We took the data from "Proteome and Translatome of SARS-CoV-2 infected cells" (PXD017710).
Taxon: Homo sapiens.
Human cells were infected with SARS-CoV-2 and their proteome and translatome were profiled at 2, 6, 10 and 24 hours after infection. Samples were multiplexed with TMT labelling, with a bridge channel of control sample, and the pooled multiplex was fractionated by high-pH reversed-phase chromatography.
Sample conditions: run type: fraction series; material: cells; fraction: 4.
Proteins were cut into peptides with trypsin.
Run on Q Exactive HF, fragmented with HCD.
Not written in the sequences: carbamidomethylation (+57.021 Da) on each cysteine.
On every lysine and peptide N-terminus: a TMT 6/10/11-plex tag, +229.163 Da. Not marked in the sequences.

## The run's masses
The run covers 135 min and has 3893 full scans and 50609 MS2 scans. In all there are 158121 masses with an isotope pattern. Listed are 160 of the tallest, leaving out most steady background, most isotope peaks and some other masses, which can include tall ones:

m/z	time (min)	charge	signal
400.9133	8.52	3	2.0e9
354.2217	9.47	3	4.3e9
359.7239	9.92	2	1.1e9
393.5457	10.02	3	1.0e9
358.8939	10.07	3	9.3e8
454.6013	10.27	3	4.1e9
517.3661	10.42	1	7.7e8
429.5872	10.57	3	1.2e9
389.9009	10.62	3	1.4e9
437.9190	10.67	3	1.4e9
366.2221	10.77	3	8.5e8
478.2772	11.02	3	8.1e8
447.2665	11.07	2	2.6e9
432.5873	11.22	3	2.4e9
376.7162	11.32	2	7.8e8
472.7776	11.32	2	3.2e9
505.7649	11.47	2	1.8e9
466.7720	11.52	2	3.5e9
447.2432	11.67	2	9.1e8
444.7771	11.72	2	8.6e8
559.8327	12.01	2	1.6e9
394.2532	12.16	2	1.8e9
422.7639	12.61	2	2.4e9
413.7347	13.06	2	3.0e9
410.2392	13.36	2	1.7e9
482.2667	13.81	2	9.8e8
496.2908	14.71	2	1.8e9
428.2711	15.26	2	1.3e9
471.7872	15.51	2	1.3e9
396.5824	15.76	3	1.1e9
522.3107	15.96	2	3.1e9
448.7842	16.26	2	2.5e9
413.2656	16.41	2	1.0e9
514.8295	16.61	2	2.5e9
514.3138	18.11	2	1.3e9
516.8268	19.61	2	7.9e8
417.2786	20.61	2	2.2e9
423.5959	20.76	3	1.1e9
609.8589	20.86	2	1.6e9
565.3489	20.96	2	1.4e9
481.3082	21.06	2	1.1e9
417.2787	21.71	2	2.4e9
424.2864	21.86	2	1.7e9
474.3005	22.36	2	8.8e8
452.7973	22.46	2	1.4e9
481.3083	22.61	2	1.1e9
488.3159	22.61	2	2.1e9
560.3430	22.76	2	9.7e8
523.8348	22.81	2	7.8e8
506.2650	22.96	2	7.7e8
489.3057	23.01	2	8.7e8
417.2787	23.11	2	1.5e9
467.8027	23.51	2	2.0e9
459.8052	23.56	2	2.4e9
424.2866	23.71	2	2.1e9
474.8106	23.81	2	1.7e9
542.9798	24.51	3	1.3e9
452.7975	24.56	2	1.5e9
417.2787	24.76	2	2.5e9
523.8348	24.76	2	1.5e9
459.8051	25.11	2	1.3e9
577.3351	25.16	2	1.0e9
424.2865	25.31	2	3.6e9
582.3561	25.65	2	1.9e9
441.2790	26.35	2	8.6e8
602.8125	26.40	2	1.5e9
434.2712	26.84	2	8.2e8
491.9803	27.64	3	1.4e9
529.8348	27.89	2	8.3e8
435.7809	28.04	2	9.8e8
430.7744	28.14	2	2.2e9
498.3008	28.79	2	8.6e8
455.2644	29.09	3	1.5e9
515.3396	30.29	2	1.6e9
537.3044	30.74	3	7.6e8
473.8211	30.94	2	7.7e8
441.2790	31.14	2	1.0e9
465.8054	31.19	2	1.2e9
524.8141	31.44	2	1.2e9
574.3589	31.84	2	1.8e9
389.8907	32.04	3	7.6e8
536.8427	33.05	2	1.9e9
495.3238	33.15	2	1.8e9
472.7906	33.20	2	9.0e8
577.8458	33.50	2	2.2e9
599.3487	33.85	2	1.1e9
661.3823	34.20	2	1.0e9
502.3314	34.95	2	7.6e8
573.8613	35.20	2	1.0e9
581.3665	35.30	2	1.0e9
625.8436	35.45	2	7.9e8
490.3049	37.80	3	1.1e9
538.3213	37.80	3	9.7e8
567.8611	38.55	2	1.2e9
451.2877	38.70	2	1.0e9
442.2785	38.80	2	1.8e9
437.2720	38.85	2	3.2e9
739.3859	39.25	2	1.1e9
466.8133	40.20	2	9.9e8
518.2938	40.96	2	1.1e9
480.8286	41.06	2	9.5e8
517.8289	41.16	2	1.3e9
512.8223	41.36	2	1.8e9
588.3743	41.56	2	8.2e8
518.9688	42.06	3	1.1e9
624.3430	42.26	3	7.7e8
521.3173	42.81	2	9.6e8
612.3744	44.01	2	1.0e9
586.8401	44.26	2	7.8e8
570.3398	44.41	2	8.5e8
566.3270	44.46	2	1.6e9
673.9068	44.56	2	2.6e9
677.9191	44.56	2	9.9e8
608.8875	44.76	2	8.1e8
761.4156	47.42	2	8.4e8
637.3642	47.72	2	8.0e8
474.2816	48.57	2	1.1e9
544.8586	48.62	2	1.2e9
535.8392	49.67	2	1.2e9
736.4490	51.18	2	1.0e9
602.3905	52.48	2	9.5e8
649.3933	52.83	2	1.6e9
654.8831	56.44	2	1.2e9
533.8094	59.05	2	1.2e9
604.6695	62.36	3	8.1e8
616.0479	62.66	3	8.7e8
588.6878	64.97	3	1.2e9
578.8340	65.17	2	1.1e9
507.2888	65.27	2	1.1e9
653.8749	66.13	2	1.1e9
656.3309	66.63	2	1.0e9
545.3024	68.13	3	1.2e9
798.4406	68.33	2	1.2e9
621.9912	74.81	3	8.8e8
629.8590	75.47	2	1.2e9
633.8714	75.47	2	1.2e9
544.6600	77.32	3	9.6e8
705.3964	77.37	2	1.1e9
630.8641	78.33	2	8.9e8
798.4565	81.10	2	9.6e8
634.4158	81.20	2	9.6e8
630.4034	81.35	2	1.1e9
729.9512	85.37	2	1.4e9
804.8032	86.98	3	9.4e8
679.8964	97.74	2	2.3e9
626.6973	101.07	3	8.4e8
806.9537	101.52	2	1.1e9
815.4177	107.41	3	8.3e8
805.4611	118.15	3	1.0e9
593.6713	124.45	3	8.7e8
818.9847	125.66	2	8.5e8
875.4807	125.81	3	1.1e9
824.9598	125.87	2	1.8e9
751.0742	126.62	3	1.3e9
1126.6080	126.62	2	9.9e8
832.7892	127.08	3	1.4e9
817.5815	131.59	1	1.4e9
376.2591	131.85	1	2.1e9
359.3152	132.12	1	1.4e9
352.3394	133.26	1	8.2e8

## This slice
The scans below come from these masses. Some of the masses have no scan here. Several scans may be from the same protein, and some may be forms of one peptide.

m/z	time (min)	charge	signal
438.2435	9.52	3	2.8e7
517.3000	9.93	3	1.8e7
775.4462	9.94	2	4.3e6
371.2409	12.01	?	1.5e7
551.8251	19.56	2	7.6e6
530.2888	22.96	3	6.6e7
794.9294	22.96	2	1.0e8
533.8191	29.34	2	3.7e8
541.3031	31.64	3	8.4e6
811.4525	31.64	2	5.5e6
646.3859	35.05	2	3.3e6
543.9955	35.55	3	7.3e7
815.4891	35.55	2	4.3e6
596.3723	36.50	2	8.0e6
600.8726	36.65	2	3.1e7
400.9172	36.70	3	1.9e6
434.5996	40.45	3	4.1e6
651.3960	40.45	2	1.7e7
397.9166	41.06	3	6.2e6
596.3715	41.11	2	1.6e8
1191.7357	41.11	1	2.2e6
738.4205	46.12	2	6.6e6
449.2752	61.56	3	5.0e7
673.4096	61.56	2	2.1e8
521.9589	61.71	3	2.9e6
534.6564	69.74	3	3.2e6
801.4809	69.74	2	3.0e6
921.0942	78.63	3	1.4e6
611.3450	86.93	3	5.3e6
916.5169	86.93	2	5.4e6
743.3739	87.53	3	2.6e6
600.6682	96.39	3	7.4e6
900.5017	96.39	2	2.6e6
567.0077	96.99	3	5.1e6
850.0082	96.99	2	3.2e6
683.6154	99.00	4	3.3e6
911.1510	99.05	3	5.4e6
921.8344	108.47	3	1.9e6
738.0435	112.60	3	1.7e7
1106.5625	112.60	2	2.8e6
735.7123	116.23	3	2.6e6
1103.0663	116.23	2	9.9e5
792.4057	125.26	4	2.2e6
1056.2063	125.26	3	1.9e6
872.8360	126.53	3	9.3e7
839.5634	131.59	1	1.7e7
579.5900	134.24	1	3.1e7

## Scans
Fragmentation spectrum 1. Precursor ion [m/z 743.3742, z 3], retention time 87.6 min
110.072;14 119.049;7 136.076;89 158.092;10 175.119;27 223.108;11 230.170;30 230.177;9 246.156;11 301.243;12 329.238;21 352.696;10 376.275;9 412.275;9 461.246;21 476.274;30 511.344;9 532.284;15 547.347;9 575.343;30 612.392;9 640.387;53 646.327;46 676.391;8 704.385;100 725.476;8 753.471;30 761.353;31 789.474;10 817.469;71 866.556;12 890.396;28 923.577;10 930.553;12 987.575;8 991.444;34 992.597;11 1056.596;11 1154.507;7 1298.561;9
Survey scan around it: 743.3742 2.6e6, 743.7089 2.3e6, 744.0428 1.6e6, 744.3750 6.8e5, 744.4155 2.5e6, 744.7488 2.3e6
Candidate peptides:
#1 VM(ox)VELLGSYTEDNASQAR (99%)
From: Eukaryotic translation initiation factor 3 subunit M (EIF3M, Q7L2H7)
Peaks accounted for: 175.119: y1+, 246.156: y2+, 461.246: y4+, 532.284: y5+, 646.327: y6+, 761.353: y7+, 890.396: y8+, 991.444: y9+, 1154.507: y10+, 1298.561: y12+, 329.238: b1+, 476.274: b2+, 575.343: b3+, 704.385: b4+, 817.469: b5+, 930.553: b6+, 987.575: b7+, 158.092: y1-NH3+, 412.275: b2-CH4SO+, 511.344: b3-CH4SO+, 640.387: b4-CH4SO+, 753.471: b5-CH4SO+, 866.556: b6-CH4SO+, 923.577: b7-CH4SO+, 1056.596: b8-H2O+, 301.243: a1+, 547.347: a3+, 676.391: a4+, 789.474: a5+, 136.076: imm(Y), 230.170: intact tag

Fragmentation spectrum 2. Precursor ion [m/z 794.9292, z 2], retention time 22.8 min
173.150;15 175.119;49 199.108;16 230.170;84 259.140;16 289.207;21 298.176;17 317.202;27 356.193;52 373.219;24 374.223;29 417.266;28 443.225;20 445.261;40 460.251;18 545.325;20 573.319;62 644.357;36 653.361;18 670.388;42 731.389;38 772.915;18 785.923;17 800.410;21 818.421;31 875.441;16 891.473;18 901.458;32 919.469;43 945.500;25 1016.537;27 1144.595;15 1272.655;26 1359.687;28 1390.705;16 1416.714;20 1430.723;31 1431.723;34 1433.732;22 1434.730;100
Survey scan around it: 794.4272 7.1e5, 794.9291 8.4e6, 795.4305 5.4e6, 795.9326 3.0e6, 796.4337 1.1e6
Candidate peptides:
#1 SGAQASSTPLSPTR (99%)
From: Prelamin-A/C (LMNA, P02545)
Peaks accounted for: 175.119: y1+, 373.219: y3+, 460.251: y4+, 670.388: y6+, 945.500: y9+, 1144.595: y11+, 1272.655: y13+, 317.202: b1+, 374.223: b2+, 445.261: b3+, 573.319: b4+, 644.357: b5+, 731.389: b6+, 818.421: b7+, 919.469: b8+, 259.140: y2-NH3+, 356.193: y3-NH3+, 443.225: y4-NH3+, 653.361: y6-NH3+, 800.410: b7-H2O+, 901.458: b8-H2O+, 289.207: a1+, 417.266: a3+, 545.325: a4+, 891.473: a8+, 785.923: parent-H2O++, 199.108: int(TP), 298.176: int(PLS), 230.170: intact tag

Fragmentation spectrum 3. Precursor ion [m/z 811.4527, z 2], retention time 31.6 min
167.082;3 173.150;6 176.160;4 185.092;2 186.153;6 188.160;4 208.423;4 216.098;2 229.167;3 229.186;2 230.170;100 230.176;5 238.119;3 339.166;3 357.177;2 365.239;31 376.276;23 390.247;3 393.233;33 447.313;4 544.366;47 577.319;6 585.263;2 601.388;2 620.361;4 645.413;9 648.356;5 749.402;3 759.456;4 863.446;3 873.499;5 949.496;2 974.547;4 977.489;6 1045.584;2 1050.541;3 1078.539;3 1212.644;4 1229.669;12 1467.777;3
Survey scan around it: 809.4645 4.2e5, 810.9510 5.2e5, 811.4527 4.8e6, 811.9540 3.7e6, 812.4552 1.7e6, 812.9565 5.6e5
Candidate peptides:
#1 YPSATNNTPAK (99%)
From: Gem-associated protein 5 (GEMIN5, Q8TEQ6)
Peaks accounted for: 376.276: y1+, 447.313: y2+, 544.366: y3+, 645.413: y4+, 759.456: y5+, 873.499: y6+, 974.547: y7+, 1045.584: y8+, 1229.669: y10+, 393.233: b1+, 577.319: b3+, 648.356: b4+, 749.402: b5+, 863.446: b6+, 977.489: b7+, 1078.539: b8+, 1212.644: y10-NH3+, 365.239: a1+, 620.361: a4+, 949.496: a7+, 1050.541: a8+, 167.082: int(PS-H2O), 185.092: int(PS), 216.098: int(TN), 357.177: int(PSAT), 585.263: int(PSATNN), 230.170: intact tag

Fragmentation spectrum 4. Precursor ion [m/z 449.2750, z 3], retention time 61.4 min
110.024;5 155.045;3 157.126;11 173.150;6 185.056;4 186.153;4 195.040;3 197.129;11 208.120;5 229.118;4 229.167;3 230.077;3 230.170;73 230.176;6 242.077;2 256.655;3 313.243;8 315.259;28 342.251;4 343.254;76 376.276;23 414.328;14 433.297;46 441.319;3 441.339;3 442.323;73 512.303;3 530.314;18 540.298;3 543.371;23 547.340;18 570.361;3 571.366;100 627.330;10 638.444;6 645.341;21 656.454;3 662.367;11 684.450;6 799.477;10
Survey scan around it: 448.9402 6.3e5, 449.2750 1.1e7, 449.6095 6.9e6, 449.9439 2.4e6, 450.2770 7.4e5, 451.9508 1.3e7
Candidate peptides:
#1 LVEIDNGK (99%)
From: Prelamin-A/C (LMNA, P02545)
Peaks accounted for: 376.276: y1+, 433.297: y2+, 547.340: y3+, 662.367: y4+, 343.254: b1+, 442.323: b2+, 571.366: b3+, 684.450: b4+, 799.477: b5+, 530.314: y3-NH3+, 645.341: y4-NH3+, 315.259: a1+, 414.328: a2+, 543.371: a3+, 656.454: a4+, 229.118: int(VE), 230.077: int(DN), 230.170: intact tag

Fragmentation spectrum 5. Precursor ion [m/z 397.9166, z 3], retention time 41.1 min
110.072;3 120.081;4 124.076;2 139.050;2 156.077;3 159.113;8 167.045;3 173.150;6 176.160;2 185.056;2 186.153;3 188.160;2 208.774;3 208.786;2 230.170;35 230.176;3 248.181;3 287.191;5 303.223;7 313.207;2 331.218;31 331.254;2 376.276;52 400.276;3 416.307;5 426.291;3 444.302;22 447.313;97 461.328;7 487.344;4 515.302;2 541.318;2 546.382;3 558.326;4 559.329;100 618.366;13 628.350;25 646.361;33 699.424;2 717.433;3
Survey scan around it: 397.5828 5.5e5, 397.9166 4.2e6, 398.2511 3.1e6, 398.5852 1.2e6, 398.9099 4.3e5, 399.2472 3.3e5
Candidate peptides:
#1 TLDSVAK (99%)
From: Prelamin-A/C (LMNA, P02545)
Peaks accounted for: 376.276: y1+, 447.313: y2+, 546.382: y3+, 331.218: b1+, 444.302: b2+, 559.329: b3+, 646.361: b4+, 426.291: b2-H2O+, 541.318: b3-H2O+, 628.350: b4-H2O+, 303.223: a1+, 416.307: a2+, 618.366: a4+, 230.170: intact tag

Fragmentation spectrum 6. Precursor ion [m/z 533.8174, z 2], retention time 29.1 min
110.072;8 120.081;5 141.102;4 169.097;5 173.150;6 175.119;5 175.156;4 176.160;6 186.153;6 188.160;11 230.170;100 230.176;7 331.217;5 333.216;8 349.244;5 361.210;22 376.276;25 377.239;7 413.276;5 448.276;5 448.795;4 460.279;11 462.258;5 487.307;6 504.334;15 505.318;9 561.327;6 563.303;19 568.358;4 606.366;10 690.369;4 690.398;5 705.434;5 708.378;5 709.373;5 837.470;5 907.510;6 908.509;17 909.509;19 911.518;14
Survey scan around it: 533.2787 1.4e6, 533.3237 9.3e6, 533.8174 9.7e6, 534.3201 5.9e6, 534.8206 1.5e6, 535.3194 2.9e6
Candidate peptides: no peptide assigned

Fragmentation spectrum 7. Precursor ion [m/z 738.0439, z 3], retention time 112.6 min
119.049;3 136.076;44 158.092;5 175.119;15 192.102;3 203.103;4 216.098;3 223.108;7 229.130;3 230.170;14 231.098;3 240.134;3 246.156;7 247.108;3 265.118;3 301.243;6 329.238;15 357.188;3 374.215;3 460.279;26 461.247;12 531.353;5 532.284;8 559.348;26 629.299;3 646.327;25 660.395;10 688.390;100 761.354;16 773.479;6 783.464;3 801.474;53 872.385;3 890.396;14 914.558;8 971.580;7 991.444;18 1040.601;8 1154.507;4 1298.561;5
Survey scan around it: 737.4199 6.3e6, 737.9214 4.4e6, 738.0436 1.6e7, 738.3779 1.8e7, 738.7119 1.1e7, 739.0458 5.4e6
Relative to scan 1, this peptide measures about 15.99 Da lighter. Shared peaks include scan 1's y4+, y5+, y6+, y7+, y8+, y9+, y10+ and y12+. Moved by the same mass: that scan's b2+ to 460.279, b3+ to 559.348, b4+ to 688.390, b5+ to 801.474, b6+ to 914.558.
Candidate peptides:
#1 VMVELLGSYTEDNASQAR (99%)
From: Eukaryotic translation initiation factor 3 subunit M (EIF3M, Q7L2H7)
Peaks accounted for: 175.119: y1+, 246.156: y2+, 374.215: y3+, 461.247: y4+, 532.284: y5+, 646.327: y6+, 761.354: y7+, 890.396: y8+, 991.444: y9+, 1154.507: y10+, 1298.561: y12+, 329.238: b1+, 460.279: b2+, 559.348: b3+, 688.390: b4+, 801.474: b5+, 914.558: b6+, 971.580: b7+, 158.092: y1-NH3+, 229.130: y2-NH3+, 357.188: y3-NH3+, 629.299: y6-NH3+, 872.385: y8-H2O+, 783.464: b5-H2O+, 1040.601: b8-H2O+, 301.243: a1+, 531.353: a3+, 660.395: a4+, 773.479: a5+, 203.103: int(TE-CO), 216.098: int(SQ), 231.098: int(TE), 247.108: int(YT-H2O), 265.118: int(YT), 136.076: imm(Y), 230.170: intact tag

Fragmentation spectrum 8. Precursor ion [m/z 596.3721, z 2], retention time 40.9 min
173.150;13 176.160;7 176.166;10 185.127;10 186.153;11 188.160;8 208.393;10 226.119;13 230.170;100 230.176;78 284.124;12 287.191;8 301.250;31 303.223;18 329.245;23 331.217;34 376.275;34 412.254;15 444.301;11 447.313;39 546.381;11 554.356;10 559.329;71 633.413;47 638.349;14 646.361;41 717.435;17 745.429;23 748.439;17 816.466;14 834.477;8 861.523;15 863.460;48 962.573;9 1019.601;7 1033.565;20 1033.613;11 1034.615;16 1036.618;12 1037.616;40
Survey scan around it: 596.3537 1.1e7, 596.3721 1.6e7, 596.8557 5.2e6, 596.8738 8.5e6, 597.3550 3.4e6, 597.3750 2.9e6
Same neutral mass as scan 5, in a different charge state and at about the same time. Shared peaks include scan 5's b1+, b2+, b3+, b4+, y1+, y2+ and y3+.
Candidate peptides:
#1 TLDSVAK (99%)
From: Prelamin-A/C (LMNA, P02545)
Peaks accounted for: 376.275: y1+, 447.313: y2+, 546.381: y3+, 633.413: y4+, 748.439: y5+, 861.523: y6+, 331.217: b1+, 444.301: b2+, 559.329: b3+, 646.361: b4+, 745.429: b5+, 816.466: b6+, 303.223: a1+, 717.435: a5+, 230.170: intact tag

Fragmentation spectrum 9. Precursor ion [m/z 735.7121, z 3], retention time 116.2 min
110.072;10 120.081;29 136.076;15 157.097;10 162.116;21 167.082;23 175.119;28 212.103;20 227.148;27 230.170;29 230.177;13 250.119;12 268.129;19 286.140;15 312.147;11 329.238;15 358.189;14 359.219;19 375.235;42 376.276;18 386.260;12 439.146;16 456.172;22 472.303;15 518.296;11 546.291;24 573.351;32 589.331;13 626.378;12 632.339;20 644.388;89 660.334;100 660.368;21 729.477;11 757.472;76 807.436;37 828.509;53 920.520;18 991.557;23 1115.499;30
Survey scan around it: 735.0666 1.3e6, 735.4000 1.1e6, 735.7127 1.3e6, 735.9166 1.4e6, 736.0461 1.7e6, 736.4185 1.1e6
Candidate peptides:
#1 VGCNPNEDVAIFAVDSLR (99%)
From: Brefeldin A-inhibited guanine nucleotide-exchange protein 1 (ARFGEF1, Q9Y6D6) (or a close relative)
Peaks accounted for: 175.119: y1+, 375.235: y3+, 589.331: y5+, 660.368: y6+, 807.436: y7+, 920.520: y8+, 991.557: y9+, 329.238: b1+, 386.260: b2+, 546.291: b3+, 660.334: b4+, 1115.499: b8+, 518.296: a3+, 632.339: a4+, 286.140: int(DVA), 456.172: int(PNED), 120.081: imm(F), 230.170: intact tag

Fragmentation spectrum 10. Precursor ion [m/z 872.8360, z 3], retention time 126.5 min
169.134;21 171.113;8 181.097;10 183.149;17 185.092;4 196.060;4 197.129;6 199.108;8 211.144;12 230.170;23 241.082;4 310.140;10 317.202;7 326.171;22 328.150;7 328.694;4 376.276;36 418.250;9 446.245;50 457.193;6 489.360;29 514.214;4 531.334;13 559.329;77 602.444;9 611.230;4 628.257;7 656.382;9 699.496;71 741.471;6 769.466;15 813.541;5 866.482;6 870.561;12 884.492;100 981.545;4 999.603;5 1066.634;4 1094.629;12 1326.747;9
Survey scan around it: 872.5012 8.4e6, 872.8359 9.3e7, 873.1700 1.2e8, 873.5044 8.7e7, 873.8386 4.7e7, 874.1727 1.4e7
Candidate peptides:
#1 SELPLDPLPVPTEEGNPLLK (99%)
From: Neutral amino acid transporter B(0) (SLC1A5, Q15758)
Peaks accounted for: 376.276: y1+, 489.360: y2+, 602.444: y3+, 699.496: y4+, 813.541: y5+, 870.561: y6+, 999.603: y7+, 1326.747: y10+, 317.202: b1+, 446.245: b2+, 559.329: b3+, 656.382: b4+, 769.466: b5+, 884.492: b6+, 981.545: b7+, 1094.629: b8+, 866.482: b6-H2O+, 418.250: a2+, 531.334: a3+, 741.471: a5+, 1066.634: a8+, 169.134: int(PV-CO), 171.113: int(PT-CO), 181.097: int(PT-H2O), 183.149: int(LP-CO), 197.129: int(PV), 199.108: int(PT), 211.144: int(LP), 310.140: int(PTE-H2O), 326.171: int(PLD), 328.150: int(PTE), 457.193: int(PTEE), 514.214: int(PTEEG), 628.257: int(PTEEGN), 230.170: intact tag

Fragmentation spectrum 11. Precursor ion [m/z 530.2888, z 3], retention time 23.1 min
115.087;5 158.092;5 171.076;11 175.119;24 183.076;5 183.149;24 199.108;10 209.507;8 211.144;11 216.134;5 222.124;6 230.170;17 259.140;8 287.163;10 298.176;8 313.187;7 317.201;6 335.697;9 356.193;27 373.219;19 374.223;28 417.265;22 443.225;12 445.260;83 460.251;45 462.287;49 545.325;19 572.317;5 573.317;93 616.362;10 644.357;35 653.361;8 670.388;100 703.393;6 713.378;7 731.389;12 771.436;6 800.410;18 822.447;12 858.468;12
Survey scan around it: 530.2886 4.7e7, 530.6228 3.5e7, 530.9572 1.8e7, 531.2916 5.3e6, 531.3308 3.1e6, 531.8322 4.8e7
Same neutral mass as scan 2, at another charge and at about the same time. Recurring here: scan 2's b3+, b4+, b5+, b6+, y1+, y3+, y4+ and y6+.
Candidate peptides:
#1 SGAQASSTPLSPTR (99%)
From: Prelamin-A/C (LMNA, P02545)
Peaks accounted for: 175.119: y1+, 373.219: y3+, 460.251: y4+, 670.388: y6+, 335.697: y6++, 771.436: y7+, 858.468: y8+, 317.201: b1+, 374.223: b2+, 445.260: b3+, 573.317: b4+, 644.357: b5+, 731.389: b6+, 158.092: y1-NH3+, 259.140: y2-NH3+, 356.193: y3-NH3+, 443.225: y4-NH3+, 653.361: y6-NH3+, 713.378: b6-H2O+, 800.410: b7-H2O+, 417.265: a3+, 545.325: a4+, 616.362: a5+, 703.393: a6+, 183.149: int(PL-CO), 199.108: int(TP), 211.144: int(PL), 298.176: int(PLS), 230.170: intact tag

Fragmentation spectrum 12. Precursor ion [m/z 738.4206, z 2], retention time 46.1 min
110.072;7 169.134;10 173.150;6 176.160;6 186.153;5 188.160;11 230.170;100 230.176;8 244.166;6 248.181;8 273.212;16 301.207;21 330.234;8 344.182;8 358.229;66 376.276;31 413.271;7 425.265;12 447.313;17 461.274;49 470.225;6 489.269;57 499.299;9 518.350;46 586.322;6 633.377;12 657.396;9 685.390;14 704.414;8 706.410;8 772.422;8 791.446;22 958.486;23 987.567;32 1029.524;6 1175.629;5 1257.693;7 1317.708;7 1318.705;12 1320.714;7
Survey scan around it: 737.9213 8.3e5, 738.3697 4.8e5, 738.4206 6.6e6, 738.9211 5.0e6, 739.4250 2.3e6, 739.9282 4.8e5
Candidate peptides:
#1 AGMPVSADAAK (99%)
From: Transforming acidic coiled-coil-containing protein 2 (TACC2, O95359)
Peaks accounted for: 376.276: y1+, 447.313: y2+, 518.350: y3+, 633.377: y4+, 704.414: y5+, 791.446: y6+, 987.567: y8+, 1175.629: y10+, 301.207: b1+, 358.229: b2+, 489.269: b3+, 586.322: b4+, 685.390: b5+, 772.422: b6+, 958.486: b8+, 1029.524: b9+, 273.212: a1+, 330.234: a2+, 461.274: a3+, 657.396: a5+, 470.225: int(PVSAD), 230.170: intact tag

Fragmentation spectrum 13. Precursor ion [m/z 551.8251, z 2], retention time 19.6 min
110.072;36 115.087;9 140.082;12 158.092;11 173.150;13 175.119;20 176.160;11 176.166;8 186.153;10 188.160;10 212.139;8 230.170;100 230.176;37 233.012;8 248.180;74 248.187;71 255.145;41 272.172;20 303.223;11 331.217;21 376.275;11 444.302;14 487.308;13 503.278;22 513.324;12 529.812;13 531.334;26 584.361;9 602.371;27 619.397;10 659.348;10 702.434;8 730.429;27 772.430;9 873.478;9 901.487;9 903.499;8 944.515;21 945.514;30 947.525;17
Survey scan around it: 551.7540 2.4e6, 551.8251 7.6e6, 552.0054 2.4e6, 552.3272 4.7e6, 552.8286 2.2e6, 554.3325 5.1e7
Candidate peptides:
#1 TLSAQTPR (99%)
From: Transforming acidic coiled-coil-containing protein 2 (TACC2, O95359)
Peaks accounted for: 175.119: y1+, 272.172: y2+, 659.348: y6+, 772.430: y7+, 331.217: b1+, 444.302: b2+, 531.334: b3+, 602.371: b4+, 730.429: b5+, 158.092: y1-NH3+, 255.145: y2-NH3+, 513.324: b3-H2O+, 584.361: b4-H2O+, 303.223: a1+, 702.434: a5+, 230.170: intact tag

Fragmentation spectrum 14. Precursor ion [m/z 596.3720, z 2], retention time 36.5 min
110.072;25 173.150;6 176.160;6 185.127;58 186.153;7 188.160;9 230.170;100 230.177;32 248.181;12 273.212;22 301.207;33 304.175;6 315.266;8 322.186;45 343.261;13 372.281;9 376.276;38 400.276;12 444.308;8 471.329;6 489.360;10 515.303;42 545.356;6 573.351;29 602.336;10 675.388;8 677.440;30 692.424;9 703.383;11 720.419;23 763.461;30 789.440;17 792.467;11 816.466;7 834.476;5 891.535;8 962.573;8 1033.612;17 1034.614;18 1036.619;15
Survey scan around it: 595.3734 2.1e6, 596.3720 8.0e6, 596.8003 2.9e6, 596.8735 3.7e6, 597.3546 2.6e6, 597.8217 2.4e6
Candidate peptides:
#1 AVDSTLK (99%)
From: Dual E2 ubiquitin-conjugating enzyme/E3 ubiquitin-protein ligase BIRC6 (BIRC6, Q9NR09)
Peaks accounted for: 376.276: y1+, 489.360: y2+, 677.440: y4+, 792.467: y5+, 891.535: y6+, 301.207: b1+, 400.276: b2+, 515.303: b3+, 602.336: b4+, 703.383: b5+, 816.466: b6+, 273.212: a1+, 372.281: a2+, 675.388: a5+, 230.170: intact tag

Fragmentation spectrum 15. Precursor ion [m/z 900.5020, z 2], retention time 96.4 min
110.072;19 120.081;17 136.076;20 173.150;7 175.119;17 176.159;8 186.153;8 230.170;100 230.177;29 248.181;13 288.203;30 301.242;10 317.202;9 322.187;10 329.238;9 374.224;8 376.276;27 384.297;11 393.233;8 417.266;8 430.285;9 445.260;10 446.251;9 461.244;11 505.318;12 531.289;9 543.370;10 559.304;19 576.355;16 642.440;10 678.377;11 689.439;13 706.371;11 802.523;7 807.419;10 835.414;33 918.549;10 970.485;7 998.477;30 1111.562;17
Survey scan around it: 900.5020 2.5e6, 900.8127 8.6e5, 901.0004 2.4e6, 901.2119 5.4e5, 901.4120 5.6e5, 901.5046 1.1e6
Candidate peptides:
#1 VTLVFEHVDQDLR (99%)
From: Cyclin-dependent kinase 4 (CDK4, P11802)
Peaks accounted for: 175.119: y1+, 288.203: y2+, 531.289: y4+, 329.238: b1+, 430.285: b2+, 543.370: b3+, 642.440: b4+, 918.549: b6+, 301.242: a1+, 110.072: imm(H), 120.081: imm(F), 230.170: intact tag

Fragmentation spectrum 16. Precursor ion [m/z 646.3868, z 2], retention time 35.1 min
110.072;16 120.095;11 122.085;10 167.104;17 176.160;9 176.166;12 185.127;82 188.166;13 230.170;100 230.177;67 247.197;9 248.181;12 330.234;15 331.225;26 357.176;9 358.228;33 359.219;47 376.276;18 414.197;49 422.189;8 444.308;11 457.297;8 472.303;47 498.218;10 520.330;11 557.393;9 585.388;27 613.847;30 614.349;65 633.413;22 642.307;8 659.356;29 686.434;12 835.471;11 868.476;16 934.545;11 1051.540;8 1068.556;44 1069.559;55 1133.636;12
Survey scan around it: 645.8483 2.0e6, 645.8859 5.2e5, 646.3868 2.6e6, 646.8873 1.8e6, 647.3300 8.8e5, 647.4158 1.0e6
Candidate peptides:
#1 QVSDLGSK (99%)
From: Transforming acidic coiled-coil-containing protein 2 (TACC2, O95359)
Peaks accounted for: 376.276: y1+, 520.330: y3+, 633.413: y4+, 835.471: y6+, 934.545: y7+, 358.228: b1+, 457.297: b2+, 659.356: b4+, 330.234: a1+, 230.170: intact tag

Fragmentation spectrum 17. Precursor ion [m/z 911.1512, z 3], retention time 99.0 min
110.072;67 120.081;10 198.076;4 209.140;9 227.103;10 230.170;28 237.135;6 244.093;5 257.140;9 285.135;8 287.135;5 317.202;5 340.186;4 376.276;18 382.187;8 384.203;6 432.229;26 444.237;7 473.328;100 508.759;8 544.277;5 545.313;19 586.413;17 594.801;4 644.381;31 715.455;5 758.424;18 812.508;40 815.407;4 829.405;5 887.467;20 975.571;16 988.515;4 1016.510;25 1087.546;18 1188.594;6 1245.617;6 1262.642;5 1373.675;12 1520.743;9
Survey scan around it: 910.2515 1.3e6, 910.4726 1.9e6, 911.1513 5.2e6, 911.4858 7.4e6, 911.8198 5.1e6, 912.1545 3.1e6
Candidate peptides:
#1 SDLVNEEATGQFHVYPELPK (99%)
From: Cell adhesion molecule CEACAM1 (CEACAM1, P13688) (or a close relative)
Peaks accounted for: 376.276: y1+, 473.328: y2+, 586.413: y3+, 715.455: y4+, 812.508: y5+, 975.571: y6+, 317.202: b1+, 432.229: b2+, 545.313: b3+, 644.381: b4+, 758.424: b5+, 887.467: b6+, 1016.510: b7+, 1087.546: b8+, 1188.594: b9+, 1245.617: b10+, 1373.675: b11+, 1520.743: b12+, 829.405: b13++, 988.515: a7+, 209.140: int(HV-CO), 227.103: int(PE), 237.135: int(HV), 244.093: int(NE), 257.140: int(FH-CO), 285.135: int(FH), 287.135: int(TGQ), 340.186: int(PEL), 384.203: int(FHV), 110.072: imm(H), 120.081: imm(F), 230.170: intact tag

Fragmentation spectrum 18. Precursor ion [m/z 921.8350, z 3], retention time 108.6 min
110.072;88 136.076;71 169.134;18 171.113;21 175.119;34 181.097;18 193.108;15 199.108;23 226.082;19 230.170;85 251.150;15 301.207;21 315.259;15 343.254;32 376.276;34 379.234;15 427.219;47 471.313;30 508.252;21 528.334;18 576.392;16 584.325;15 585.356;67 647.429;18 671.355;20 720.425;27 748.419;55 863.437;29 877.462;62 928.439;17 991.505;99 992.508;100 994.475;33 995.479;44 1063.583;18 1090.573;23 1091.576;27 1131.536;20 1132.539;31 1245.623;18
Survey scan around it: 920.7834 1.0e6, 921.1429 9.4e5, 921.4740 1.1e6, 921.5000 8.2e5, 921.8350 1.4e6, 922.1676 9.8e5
Candidate peptides:
#1 APGESPCPVGEPPLALENAASLK isolated at M+1 (90%)
From: Transforming acidic coiled-coil-containing protein 2 (TACC2, O95359)
Peaks accounted for: 376.276: y1+, 576.392: y3+, 647.429: y4+, 301.207: b1+, 584.325: b4+, 671.355: b5+, 928.439: b7+, 230.170: intact tag

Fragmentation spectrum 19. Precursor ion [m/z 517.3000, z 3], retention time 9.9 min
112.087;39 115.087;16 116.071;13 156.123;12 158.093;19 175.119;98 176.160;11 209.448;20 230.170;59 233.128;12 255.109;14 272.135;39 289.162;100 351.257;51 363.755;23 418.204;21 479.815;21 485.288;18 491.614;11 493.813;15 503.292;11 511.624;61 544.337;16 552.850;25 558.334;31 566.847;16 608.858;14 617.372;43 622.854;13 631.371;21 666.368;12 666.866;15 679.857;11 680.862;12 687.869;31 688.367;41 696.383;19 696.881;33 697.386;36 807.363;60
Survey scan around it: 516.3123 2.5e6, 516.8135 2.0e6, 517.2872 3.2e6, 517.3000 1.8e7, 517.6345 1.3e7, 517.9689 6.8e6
Candidate peptides:
#1 KRPYEENR (98%)
From: Heterogeneous nuclear ribonucleoprotein U-like protein 1 (HNRNPUL1, Q9BUJ2)
Peaks accounted for: 175.119: y1+, 289.162: y2+, 418.204: y3+, 807.363: y6+, 566.847: b5++, 631.371: b6++, 158.093: y1-NH3+, 272.135: y2-NH3+, 363.755: b2-NH3++, 493.813: b4-NH3++, 558.334: b5-NH3++, 622.854: b6-NH3++, 511.624: parent-NH3+++, 112.087: imm(R-NH3), 230.170: intact tag

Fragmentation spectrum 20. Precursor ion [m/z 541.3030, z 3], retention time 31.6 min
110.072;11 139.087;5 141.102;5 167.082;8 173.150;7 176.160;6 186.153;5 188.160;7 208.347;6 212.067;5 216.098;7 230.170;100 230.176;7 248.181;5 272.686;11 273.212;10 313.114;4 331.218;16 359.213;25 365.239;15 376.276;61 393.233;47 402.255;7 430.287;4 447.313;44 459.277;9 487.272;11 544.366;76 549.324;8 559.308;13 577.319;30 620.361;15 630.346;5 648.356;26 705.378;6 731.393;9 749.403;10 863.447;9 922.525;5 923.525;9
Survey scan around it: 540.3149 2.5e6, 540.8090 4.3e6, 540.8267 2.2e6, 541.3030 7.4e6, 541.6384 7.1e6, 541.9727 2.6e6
The same neutral mass as scan 3, at another charge and at about the same time. Recurring here: scan 3's b1+, b3+, b4+, b5+, b6+, y1+, y2+ and y3+.
Candidate peptides:
#1 YPSATNNTPAK (99%)
From: Gem-associated protein 5 (GEMIN5, Q8TEQ6)
Peaks accounted for: 376.276: y1+, 447.313: y2+, 544.366: y3+, 272.686: y3++, 393.233: b1+, 577.319: b3+, 648.356: b4+, 749.403: b5+, 863.447: b6+, 430.287: y2-NH3+, 559.308: b3-H2O+, 630.346: b4-H2O+, 731.393: b5-H2O+, 365.239: a1+, 549.324: a3+, 620.361: a4+, 216.098: int(TN), 230.170: intact tag

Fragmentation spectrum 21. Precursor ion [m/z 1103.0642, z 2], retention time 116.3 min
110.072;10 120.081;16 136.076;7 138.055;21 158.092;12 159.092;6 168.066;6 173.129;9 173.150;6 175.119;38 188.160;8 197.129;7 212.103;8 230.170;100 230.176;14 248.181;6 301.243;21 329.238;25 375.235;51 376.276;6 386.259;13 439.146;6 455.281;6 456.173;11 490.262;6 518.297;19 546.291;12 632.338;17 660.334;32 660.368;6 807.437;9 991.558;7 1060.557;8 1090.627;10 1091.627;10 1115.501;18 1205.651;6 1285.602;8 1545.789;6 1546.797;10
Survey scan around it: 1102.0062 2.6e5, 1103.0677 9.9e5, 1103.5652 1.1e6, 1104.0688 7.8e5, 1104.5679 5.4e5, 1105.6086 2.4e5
Same neutral mass as scan 9, at another charge and at about the same time. Recurring here: that scan's b3+, b4+, b8+, y1+, y3+, y6+, y7+ and y9+.
Candidate peptides:
#1 VGCNPNEDVAIFAVDSLR (99%)
From: Brefeldin A-inhibited guanine nucleotide-exchange protein 1 (ARFGEF1, Q9Y6D6) (or a close relative)
Peaks accounted for: 175.119: y1+, 375.235: y3+, 490.262: y4+, 660.368: y6+, 807.437: y7+, 991.558: y9+, 1090.627: y10+, 1205.651: y11+, 1545.789: y14+, 329.238: b1+, 386.259: b2+, 546.291: b3+, 660.334: b4+, 1115.501: b8+, 1285.602: b10+, 158.092: y1-NH3+, 301.243: a1+, 518.297: a3+, 632.338: a4+, 212.103: int(NP), 456.173: int(PNED), 120.081: imm(F), 230.170: intact tag, 1091.627: y10+ M+1, 1546.797: y14+ M+1

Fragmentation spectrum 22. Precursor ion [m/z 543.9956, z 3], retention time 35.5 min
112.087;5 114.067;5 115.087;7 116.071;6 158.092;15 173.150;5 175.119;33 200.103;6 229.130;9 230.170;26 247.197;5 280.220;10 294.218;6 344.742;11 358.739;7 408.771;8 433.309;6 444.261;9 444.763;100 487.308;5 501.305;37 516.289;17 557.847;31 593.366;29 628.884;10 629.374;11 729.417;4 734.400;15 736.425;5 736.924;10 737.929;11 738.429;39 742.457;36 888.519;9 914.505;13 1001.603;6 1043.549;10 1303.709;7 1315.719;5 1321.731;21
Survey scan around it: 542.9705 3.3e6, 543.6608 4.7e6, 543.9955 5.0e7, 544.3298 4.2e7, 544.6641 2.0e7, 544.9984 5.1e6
Candidate peptides:
#1 KEGDLIAAQAR (99%)
From: Prelamin-A/C (LMNA, P02545)
Peaks accounted for: 175.119: y1+, 516.289: y5+, 629.374: y6+, 742.457: y7+, 914.505: y9+, 1043.549: y10+, 294.218: b1++, 358.739: b2++, 888.519: b4+, 444.763: b4++, 1001.603: b5+, 501.305: b5++, 557.847: b6++, 593.366: b7++, 628.884: b8++, 158.092: y1-NH3+, 229.130: y2-NH3+, 200.103: int(AQ), 112.087: imm(R-NH3), 230.170: intact tag

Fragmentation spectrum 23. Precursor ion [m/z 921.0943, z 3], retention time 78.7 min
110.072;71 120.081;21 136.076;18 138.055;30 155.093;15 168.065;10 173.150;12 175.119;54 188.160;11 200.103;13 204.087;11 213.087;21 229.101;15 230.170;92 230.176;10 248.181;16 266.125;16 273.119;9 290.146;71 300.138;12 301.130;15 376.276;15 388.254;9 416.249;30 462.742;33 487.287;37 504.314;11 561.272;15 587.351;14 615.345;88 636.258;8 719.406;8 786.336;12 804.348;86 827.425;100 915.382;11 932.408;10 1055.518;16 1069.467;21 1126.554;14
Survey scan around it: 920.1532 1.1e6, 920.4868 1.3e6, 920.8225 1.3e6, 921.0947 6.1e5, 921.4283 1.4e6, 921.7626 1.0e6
Candidate peptides:
#1 WAQPDPMAQAGFYHQPASSGDDR (99%)
From: Dual E2 ubiquitin-conjugating enzyme/E3 ubiquitin-protein ligase BIRC6 (BIRC6, Q9NR09)
Peaks accounted for: 175.119: y1+, 290.146: y2+, 636.258: y6+, 804.348: y8+, 932.408: y9+, 1069.467: y10+, 416.249: b1+, 487.287: b2+, 615.345: b3+, 827.425: b5+, 1055.518: b7+, 1126.554: b8+, 273.119: y2-NH3+, 786.336: y8-H2O+, 915.382: y9-NH3+, 388.254: a1+, 587.351: a3+, 200.103: int(AQ), 213.087: int(PD), 229.101: int(PM), 266.125: int(HQ), 300.138: int(PMA), 301.130: int(YH), 110.072: imm(H), 120.081: imm(F), 136.076: imm(Y), 230.170: intact tag

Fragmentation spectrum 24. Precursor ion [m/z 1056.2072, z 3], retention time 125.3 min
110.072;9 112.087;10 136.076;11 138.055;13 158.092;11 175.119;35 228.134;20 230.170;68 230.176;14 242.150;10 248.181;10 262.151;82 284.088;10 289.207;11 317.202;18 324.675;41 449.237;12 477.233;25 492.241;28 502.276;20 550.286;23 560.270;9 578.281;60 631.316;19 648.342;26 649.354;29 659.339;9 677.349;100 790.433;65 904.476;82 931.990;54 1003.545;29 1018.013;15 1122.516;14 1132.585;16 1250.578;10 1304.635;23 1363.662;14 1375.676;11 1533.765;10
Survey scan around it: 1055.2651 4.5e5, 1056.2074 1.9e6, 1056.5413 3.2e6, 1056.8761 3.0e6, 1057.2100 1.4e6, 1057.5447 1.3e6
Candidate peptides:
#1 SCTVLNVEGDALGAGLLQNYVDRTESR (99%)
From: Neutral amino acid transporter B(0) (SLC1A5, Q15758)
Peaks accounted for: 175.119: y1+, 262.151: y2+, 492.241: y4+, 648.342: y5+, 324.675: y5++, 931.990: y17++, 1018.013: y19++, 317.202: b1+, 477.233: b2+, 578.281: b3+, 677.349: b4+, 790.433: b5+, 904.476: b6+, 1003.545: b7+, 1132.585: b8+, 1304.635: b10+, 1375.676: b11+, 158.092: y1-NH3+, 631.316: y5-NH3+, 1122.516: y9-NH3+, 1250.578: y10-NH3+, 1363.662: y11-NH3+, 1533.765: y13-NH3+, 560.270: b3-H2O+, 659.339: b4-H2O+, 289.207: a1+, 449.237: a2+, 550.286: a3+, 649.354: a4+, 228.134: int(LN), 242.150: int(LQ), 112.087: imm(R-NH3), 136.076: imm(Y), 230.170: intact tag

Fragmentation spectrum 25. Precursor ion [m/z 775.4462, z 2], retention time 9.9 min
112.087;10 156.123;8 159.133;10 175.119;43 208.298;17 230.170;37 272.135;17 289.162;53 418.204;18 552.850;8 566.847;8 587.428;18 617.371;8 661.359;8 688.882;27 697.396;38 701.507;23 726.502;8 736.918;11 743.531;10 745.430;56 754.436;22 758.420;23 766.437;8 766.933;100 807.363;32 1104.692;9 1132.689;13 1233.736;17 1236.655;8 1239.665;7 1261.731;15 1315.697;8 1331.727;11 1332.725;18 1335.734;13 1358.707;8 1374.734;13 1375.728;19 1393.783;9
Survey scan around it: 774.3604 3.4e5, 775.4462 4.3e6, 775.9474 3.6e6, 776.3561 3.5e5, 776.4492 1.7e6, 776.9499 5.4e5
The same neutral mass as scan 19, in a different charge state and at about the same time. Recurring here: that scan's b5++, y1+, y2+, y3+ and y6+.
Candidate peptides:
#1 KRPYEENR (98%)
From: Heterogeneous nuclear ribonucleoprotein U-like protein 1 (HNRNPUL1, Q9BUJ2)
Peaks accounted for: 175.119: y1+, 289.162: y2+, 418.204: y3+, 807.363: y6+, 587.428: b1+, 743.531: b2+, 1132.689: b5+, 566.847: b5++, 1261.731: b6+, 272.135: y2-NH3+, 726.502: b2-NH3+, 1104.692: a5+, 1233.736: a6+, 766.437: parent-H2O++, 766.933: parent-NH3++, 112.087: imm(R-NH3), 230.170: intact tag

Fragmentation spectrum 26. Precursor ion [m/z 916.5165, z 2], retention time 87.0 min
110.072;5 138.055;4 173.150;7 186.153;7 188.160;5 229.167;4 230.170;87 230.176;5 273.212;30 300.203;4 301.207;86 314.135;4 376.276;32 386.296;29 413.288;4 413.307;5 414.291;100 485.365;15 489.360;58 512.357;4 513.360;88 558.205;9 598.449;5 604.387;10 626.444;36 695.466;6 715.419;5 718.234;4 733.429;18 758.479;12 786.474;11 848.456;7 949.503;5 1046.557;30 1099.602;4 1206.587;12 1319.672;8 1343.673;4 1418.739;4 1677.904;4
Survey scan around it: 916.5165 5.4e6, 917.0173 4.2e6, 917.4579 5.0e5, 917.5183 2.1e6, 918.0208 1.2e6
Candidate peptides:
#1 AIVICPTDEDLK (99%)
From: Heterogeneous nuclear ribonucleoprotein U-like protein 1 (HNRNPUL1, Q9BUJ2)
Peaks accounted for: 376.276: y1+, 489.360: y2+, 604.387: y3+, 733.429: y4+, 848.456: y5+, 949.503: y6+, 1046.557: y7+, 1206.587: y8+, 1319.672: y9+, 1418.739: y10+, 301.207: b1+, 414.291: b2+, 513.360: b3+, 626.444: b4+, 786.474: b5+, 1099.602: b8+, 1343.673: b10+, 715.419: y4-H2O+, 273.212: a1+, 386.296: a2+, 485.365: a3+, 598.449: a4+, 758.479: a5+, 314.135: int(PTD), 558.205: int(PTDED), 230.170: intact tag

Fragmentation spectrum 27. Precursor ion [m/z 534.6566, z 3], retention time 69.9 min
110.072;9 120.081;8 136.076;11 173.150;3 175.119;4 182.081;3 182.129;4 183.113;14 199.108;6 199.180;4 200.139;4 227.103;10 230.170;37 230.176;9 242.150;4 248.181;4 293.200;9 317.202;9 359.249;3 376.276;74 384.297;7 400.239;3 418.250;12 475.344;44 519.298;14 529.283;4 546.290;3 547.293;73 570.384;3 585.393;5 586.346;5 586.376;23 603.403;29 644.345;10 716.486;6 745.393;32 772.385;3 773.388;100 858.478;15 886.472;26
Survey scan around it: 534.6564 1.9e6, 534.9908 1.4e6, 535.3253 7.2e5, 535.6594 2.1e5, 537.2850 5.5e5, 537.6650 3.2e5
Candidate peptides:
#1 STEPELIQVK (99%)
From: Neutral amino acid transporter B(0) (SLC1A5, Q15758)
Peaks accounted for: 376.276: y1+, 475.344: y2+, 603.403: y3+, 716.486: y4+, 317.202: b1+, 418.250: b2+, 547.293: b3+, 644.345: b4+, 773.388: b5+, 886.472: b6+, 359.249: y1-NH3+, 585.393: y3-H2O+, 586.376: y3-NH3+, 400.239: b2-H2O+, 529.283: b3-H2O+, 519.298: a3+, 745.393: a5+, 858.478: a6+, 199.108: int(EP-CO), 227.103: int(EP), 242.150: int(IQ), 230.170: intact tag

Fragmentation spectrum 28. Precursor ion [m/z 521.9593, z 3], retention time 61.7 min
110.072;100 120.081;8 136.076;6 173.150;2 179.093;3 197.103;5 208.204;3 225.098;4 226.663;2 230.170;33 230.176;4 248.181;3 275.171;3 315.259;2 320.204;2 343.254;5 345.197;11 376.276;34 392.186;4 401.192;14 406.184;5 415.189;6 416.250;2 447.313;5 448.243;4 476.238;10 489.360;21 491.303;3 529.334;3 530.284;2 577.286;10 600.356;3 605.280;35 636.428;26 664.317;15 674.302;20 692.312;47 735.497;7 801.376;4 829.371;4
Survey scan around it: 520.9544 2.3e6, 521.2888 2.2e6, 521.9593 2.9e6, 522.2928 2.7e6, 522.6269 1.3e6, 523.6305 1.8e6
Candidate peptides:
#1 DMESHVFLK (99%)
From: Mediator of RNA polymerase II transcription subunit 15 (MED15, Q96RN5)
Peaks accounted for: 376.276: y1+, 489.360: y2+, 636.428: y3+, 735.497: y4+, 345.197: b1+, 476.238: b2+, 605.280: b3+, 692.312: b4+, 829.371: b5+, 415.189: b5++, 674.302: b4-H2O+, 406.184: b5-H2O++, 448.243: a2+, 577.286: a3+, 664.317: a4+, 801.376: a5+, 197.103: int(SH-CO), 225.098: int(SH), 110.072: imm(H), 120.081: imm(F), 230.170: intact tag

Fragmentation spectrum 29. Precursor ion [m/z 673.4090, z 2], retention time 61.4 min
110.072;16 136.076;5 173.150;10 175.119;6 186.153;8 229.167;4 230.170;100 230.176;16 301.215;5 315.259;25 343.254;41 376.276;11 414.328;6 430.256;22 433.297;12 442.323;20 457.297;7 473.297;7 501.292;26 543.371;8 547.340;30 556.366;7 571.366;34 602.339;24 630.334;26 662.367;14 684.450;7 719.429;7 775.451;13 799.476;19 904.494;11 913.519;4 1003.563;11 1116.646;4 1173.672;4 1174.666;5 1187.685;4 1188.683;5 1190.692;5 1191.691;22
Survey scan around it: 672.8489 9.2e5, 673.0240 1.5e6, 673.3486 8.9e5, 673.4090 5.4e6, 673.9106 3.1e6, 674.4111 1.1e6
The same neutral mass as scan 4, at another charge and at about the same time. Recurring here: that scan's b2+, b3+, b4+, b5+, y1+, y2+, y3+ and y4+.
Candidate peptides:
#1 LVEIDNGK (99%)
From: Prelamin-A/C (LMNA, P02545)
Peaks accounted for: 376.276: y1+, 433.297: y2+, 547.340: y3+, 662.367: y4+, 775.451: y5+, 904.494: y6+, 1003.563: y7+, 343.254: b1+, 442.323: b2+, 571.366: b3+, 684.450: b4+, 799.476: b5+, 913.519: b6+, 315.259: a1+, 414.328: a2+, 543.371: a3+, 230.170: intact tag

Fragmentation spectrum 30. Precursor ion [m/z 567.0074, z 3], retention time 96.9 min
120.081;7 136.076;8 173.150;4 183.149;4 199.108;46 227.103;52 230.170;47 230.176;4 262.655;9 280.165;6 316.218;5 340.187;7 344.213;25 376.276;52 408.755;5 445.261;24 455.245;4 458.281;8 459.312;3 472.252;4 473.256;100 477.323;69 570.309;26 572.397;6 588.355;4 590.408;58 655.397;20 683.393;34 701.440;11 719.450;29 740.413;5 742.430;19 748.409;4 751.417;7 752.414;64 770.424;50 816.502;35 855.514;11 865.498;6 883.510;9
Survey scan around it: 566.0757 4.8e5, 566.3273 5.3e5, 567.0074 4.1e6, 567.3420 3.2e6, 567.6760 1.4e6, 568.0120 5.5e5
Candidate peptides:
#1 NEPLSLPELTK (99%)
From: Gem-associated protein 5 (GEMIN5, Q8TEQ6)
Peaks accounted for: 376.276: y1+, 477.323: y2+, 590.408: y3+, 719.450: y4+, 816.502: y5+, 408.755: y5++, 344.213: b1+, 473.256: b2+, 570.309: b3+, 683.393: b4+, 770.424: b5+, 883.510: b6+, 459.312: y2-H2O+, 572.397: y3-H2O+, 701.440: y4-H2O+, 455.245: b2-H2O+, 752.414: b5-H2O+, 865.498: b6-H2O+, 316.218: a1+, 445.261: a2+, 655.397: a4+, 742.430: a5+, 855.514: a6+, 199.108: int(EP-CO), 227.103: int(EP), 340.187: int(EPL), 230.170: intact tag

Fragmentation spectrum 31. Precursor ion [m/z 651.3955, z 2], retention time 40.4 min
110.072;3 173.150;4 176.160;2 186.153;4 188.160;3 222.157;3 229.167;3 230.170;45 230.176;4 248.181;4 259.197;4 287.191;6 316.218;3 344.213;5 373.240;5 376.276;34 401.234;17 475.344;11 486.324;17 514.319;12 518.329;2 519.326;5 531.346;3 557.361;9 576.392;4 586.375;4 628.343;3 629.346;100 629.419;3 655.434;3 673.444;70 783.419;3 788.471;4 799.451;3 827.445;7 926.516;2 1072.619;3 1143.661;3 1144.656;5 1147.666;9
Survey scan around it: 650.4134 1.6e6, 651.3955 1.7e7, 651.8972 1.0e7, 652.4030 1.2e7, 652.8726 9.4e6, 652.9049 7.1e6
Candidate peptides:
#1 GGGIDPTVK (99%)
From: Gem-associated protein 5 (GEMIN5, Q8TEQ6)
Peaks accounted for: 376.276: y1+, 475.344: y2+, 576.392: y3+, 673.444: y4+, 788.471: y5+, 287.191: b1+, 344.213: b2+, 401.234: b3+, 514.319: b4+, 629.346: b5+, 827.445: b7+, 926.516: b8+, 655.434: y4-H2O+, 259.197: a1+, 316.218: a2+, 373.240: a3+, 486.324: a4+, 799.451: a7+, 230.170: intact tag

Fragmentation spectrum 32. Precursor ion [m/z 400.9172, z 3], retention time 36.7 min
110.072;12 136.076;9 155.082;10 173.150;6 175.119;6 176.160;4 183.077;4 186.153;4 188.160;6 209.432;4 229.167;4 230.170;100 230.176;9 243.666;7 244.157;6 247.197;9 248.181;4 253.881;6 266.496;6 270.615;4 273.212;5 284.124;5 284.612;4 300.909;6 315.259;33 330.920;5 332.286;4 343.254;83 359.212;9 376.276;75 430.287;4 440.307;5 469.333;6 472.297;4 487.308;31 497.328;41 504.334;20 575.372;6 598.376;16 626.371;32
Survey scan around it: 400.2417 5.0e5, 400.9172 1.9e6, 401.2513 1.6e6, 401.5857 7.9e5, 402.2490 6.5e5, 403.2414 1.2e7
Candidate peptides:
#1 LPGEAQK (99%)
From: Brefeldin A-inhibited guanine nucleotide-exchange protein 1 (ARFGEF1, Q9Y6D6) (or a close relative)
Peaks accounted for: 376.276: y1+, 504.334: y2+, 575.372: y3+, 343.254: b1+, 440.307: b2+, 497.328: b3+, 626.371: b4+, 487.308: y2-NH3+, 244.157: y2-NH3++, 315.259: a1+, 469.333: a3+, 598.376: a4+, 155.082: int(PG), 284.124: int(PGE), 230.170: intact tag

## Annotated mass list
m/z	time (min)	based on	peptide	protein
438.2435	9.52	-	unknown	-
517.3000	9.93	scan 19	KRPYEENR	HNRNPUL1
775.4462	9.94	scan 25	KRPYEENR	HNRNPUL1
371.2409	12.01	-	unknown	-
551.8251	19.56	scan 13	TLSAQTPR	TACC2
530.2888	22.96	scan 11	SGAQASSTPLSPTR	LMNA
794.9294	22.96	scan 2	SGAQASSTPLSPTR	LMNA
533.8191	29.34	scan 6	unknown	-
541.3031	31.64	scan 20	YPSATNNTPAK	GEMIN5
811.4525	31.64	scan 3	YPSATNNTPAK	GEMIN5
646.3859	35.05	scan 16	QVSDLGSK	TACC2
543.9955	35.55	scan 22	KEGDLIAAQAR	LMNA
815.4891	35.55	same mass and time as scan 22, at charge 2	KEGDLIAAQAR	LMNA
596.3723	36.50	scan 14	AVDSTLK	BIRC6
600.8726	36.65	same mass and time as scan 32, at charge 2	LPGEAQK	ARFGEF1 (or a close relative)
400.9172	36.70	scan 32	LPGEAQK	ARFGEF1 (or a close relative)
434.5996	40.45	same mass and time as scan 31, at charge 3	GGGIDPTVK	GEMIN5
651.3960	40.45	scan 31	GGGIDPTVK	GEMIN5
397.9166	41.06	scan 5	TLDSVAK	LMNA
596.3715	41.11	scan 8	TLDSVAK	LMNA
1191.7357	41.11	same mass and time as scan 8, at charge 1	TLDSVAK	LMNA
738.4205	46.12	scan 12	AGMPVSADAAK	TACC2
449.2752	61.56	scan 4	LVEIDNGK	LMNA
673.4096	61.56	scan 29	LVEIDNGK	LMNA
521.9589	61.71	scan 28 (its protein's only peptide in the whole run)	DMESHVFLK	MED15 (rests on one peptide)
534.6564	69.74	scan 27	STEPELIQVK	SLC1A5
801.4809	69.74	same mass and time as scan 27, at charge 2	STEPELIQVK	SLC1A5
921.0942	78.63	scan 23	WAQPDPMAQAGFYHQPASSGDDR	BIRC6
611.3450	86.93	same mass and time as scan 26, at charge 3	AIVICPTDEDLK	HNRNPUL1
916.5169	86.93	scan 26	AIVICPTDEDLK	HNRNPUL1
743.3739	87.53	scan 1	VM(ox)VELLGSYTEDNASQAR	EIF3M
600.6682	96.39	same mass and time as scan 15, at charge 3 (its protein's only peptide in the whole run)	VTLVFEHVDQDLR	CDK4 (rests on one peptide)
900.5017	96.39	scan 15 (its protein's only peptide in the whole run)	VTLVFEHVDQDLR	CDK4 (rests on one peptide)
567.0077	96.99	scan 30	NEPLSLPELTK	GEMIN5
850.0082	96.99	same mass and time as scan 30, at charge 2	NEPLSLPELTK	GEMIN5
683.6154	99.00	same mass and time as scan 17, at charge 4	SDLVNEEATGQFHVYPELPK	CEACAM1 (or a close relative)
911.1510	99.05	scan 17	SDLVNEEATGQFHVYPELPK	CEACAM1 (or a close relative)
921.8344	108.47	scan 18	APGESPCPVGEPPLALENAASLK isolated at M+1	TACC2
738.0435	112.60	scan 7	VMVELLGSYTEDNASQAR	EIF3M
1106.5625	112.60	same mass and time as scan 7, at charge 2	VMVELLGSYTEDNASQAR	EIF3M
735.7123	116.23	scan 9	VGCNPNEDVAIFAVDSLR	ARFGEF1 (or a close relative)
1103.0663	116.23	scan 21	VGCNPNEDVAIFAVDSLR	ARFGEF1 (or a close relative)
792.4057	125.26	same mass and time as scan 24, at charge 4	SCTVLNVEGDALGAGLLQNYVDRTESR	SLC1A5
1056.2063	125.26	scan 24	SCTVLNVEGDALGAGLLQNYVDRTESR	SLC1A5
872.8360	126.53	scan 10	SELPLDPLPVPTEEGNPLLK	SLC1A5
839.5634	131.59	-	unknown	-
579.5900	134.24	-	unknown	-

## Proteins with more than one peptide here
- Scans 2, 4, 5, 8, 11, 22 and 29: 4 peptides of Prelamin-A/C (LMNA, P02545). These scans cover residues 12-25, 91-97, 123-133 and 226-233 of its 664 residues.
- Scans 3, 20, 30 and 31: 3 peptides of Gem-associated protein 5 (GEMIN5, Q8TEQ6). These scans cover residues 274-282, 1188-1198 and 1426-1436 of its 1508 residues.
- Scans 9, 21 and 32: 2 peptides of Brefeldin A-inhibited guanine nucleotide-exchange protein 1 (ARFGEF1, Q9Y6D6). These scans cover residues 790-796 and 1198-1215 of its 1849 residues. Each could also come from a close relative.
- Scans 10, 24 and 27: 3 peptides of Neutral amino acid transporter B(0) (SLC1A5, Q15758). These scans cover residues 466-522 of its 541 residues.
- Scans 12, 13, 16 and 18: 4 peptides of Transforming acidic coiled-coil-containing protein 2 (TACC2, O95359). These scans cover residues 13-20, 448-458, 471-478 and 1263-1285 of its 2948 residues.
- Scans 14 and 23: 2 peptides of Dual E2 ubiquitin-conjugating enzyme/E3 ubiquitin-protein ligase BIRC6 (BIRC6, Q9NR09). These scans cover residues 303-325 and 3140-3146 of its 4857 residues.
- Scans 19, 25 and 26: 2 peptides of Heterogeneous nuclear ribonucleoprotein U-like protein 1 (HNRNPUL1, Q9BUJ2). These scans cover residues 172-179 and 528-539 of its 856 residues.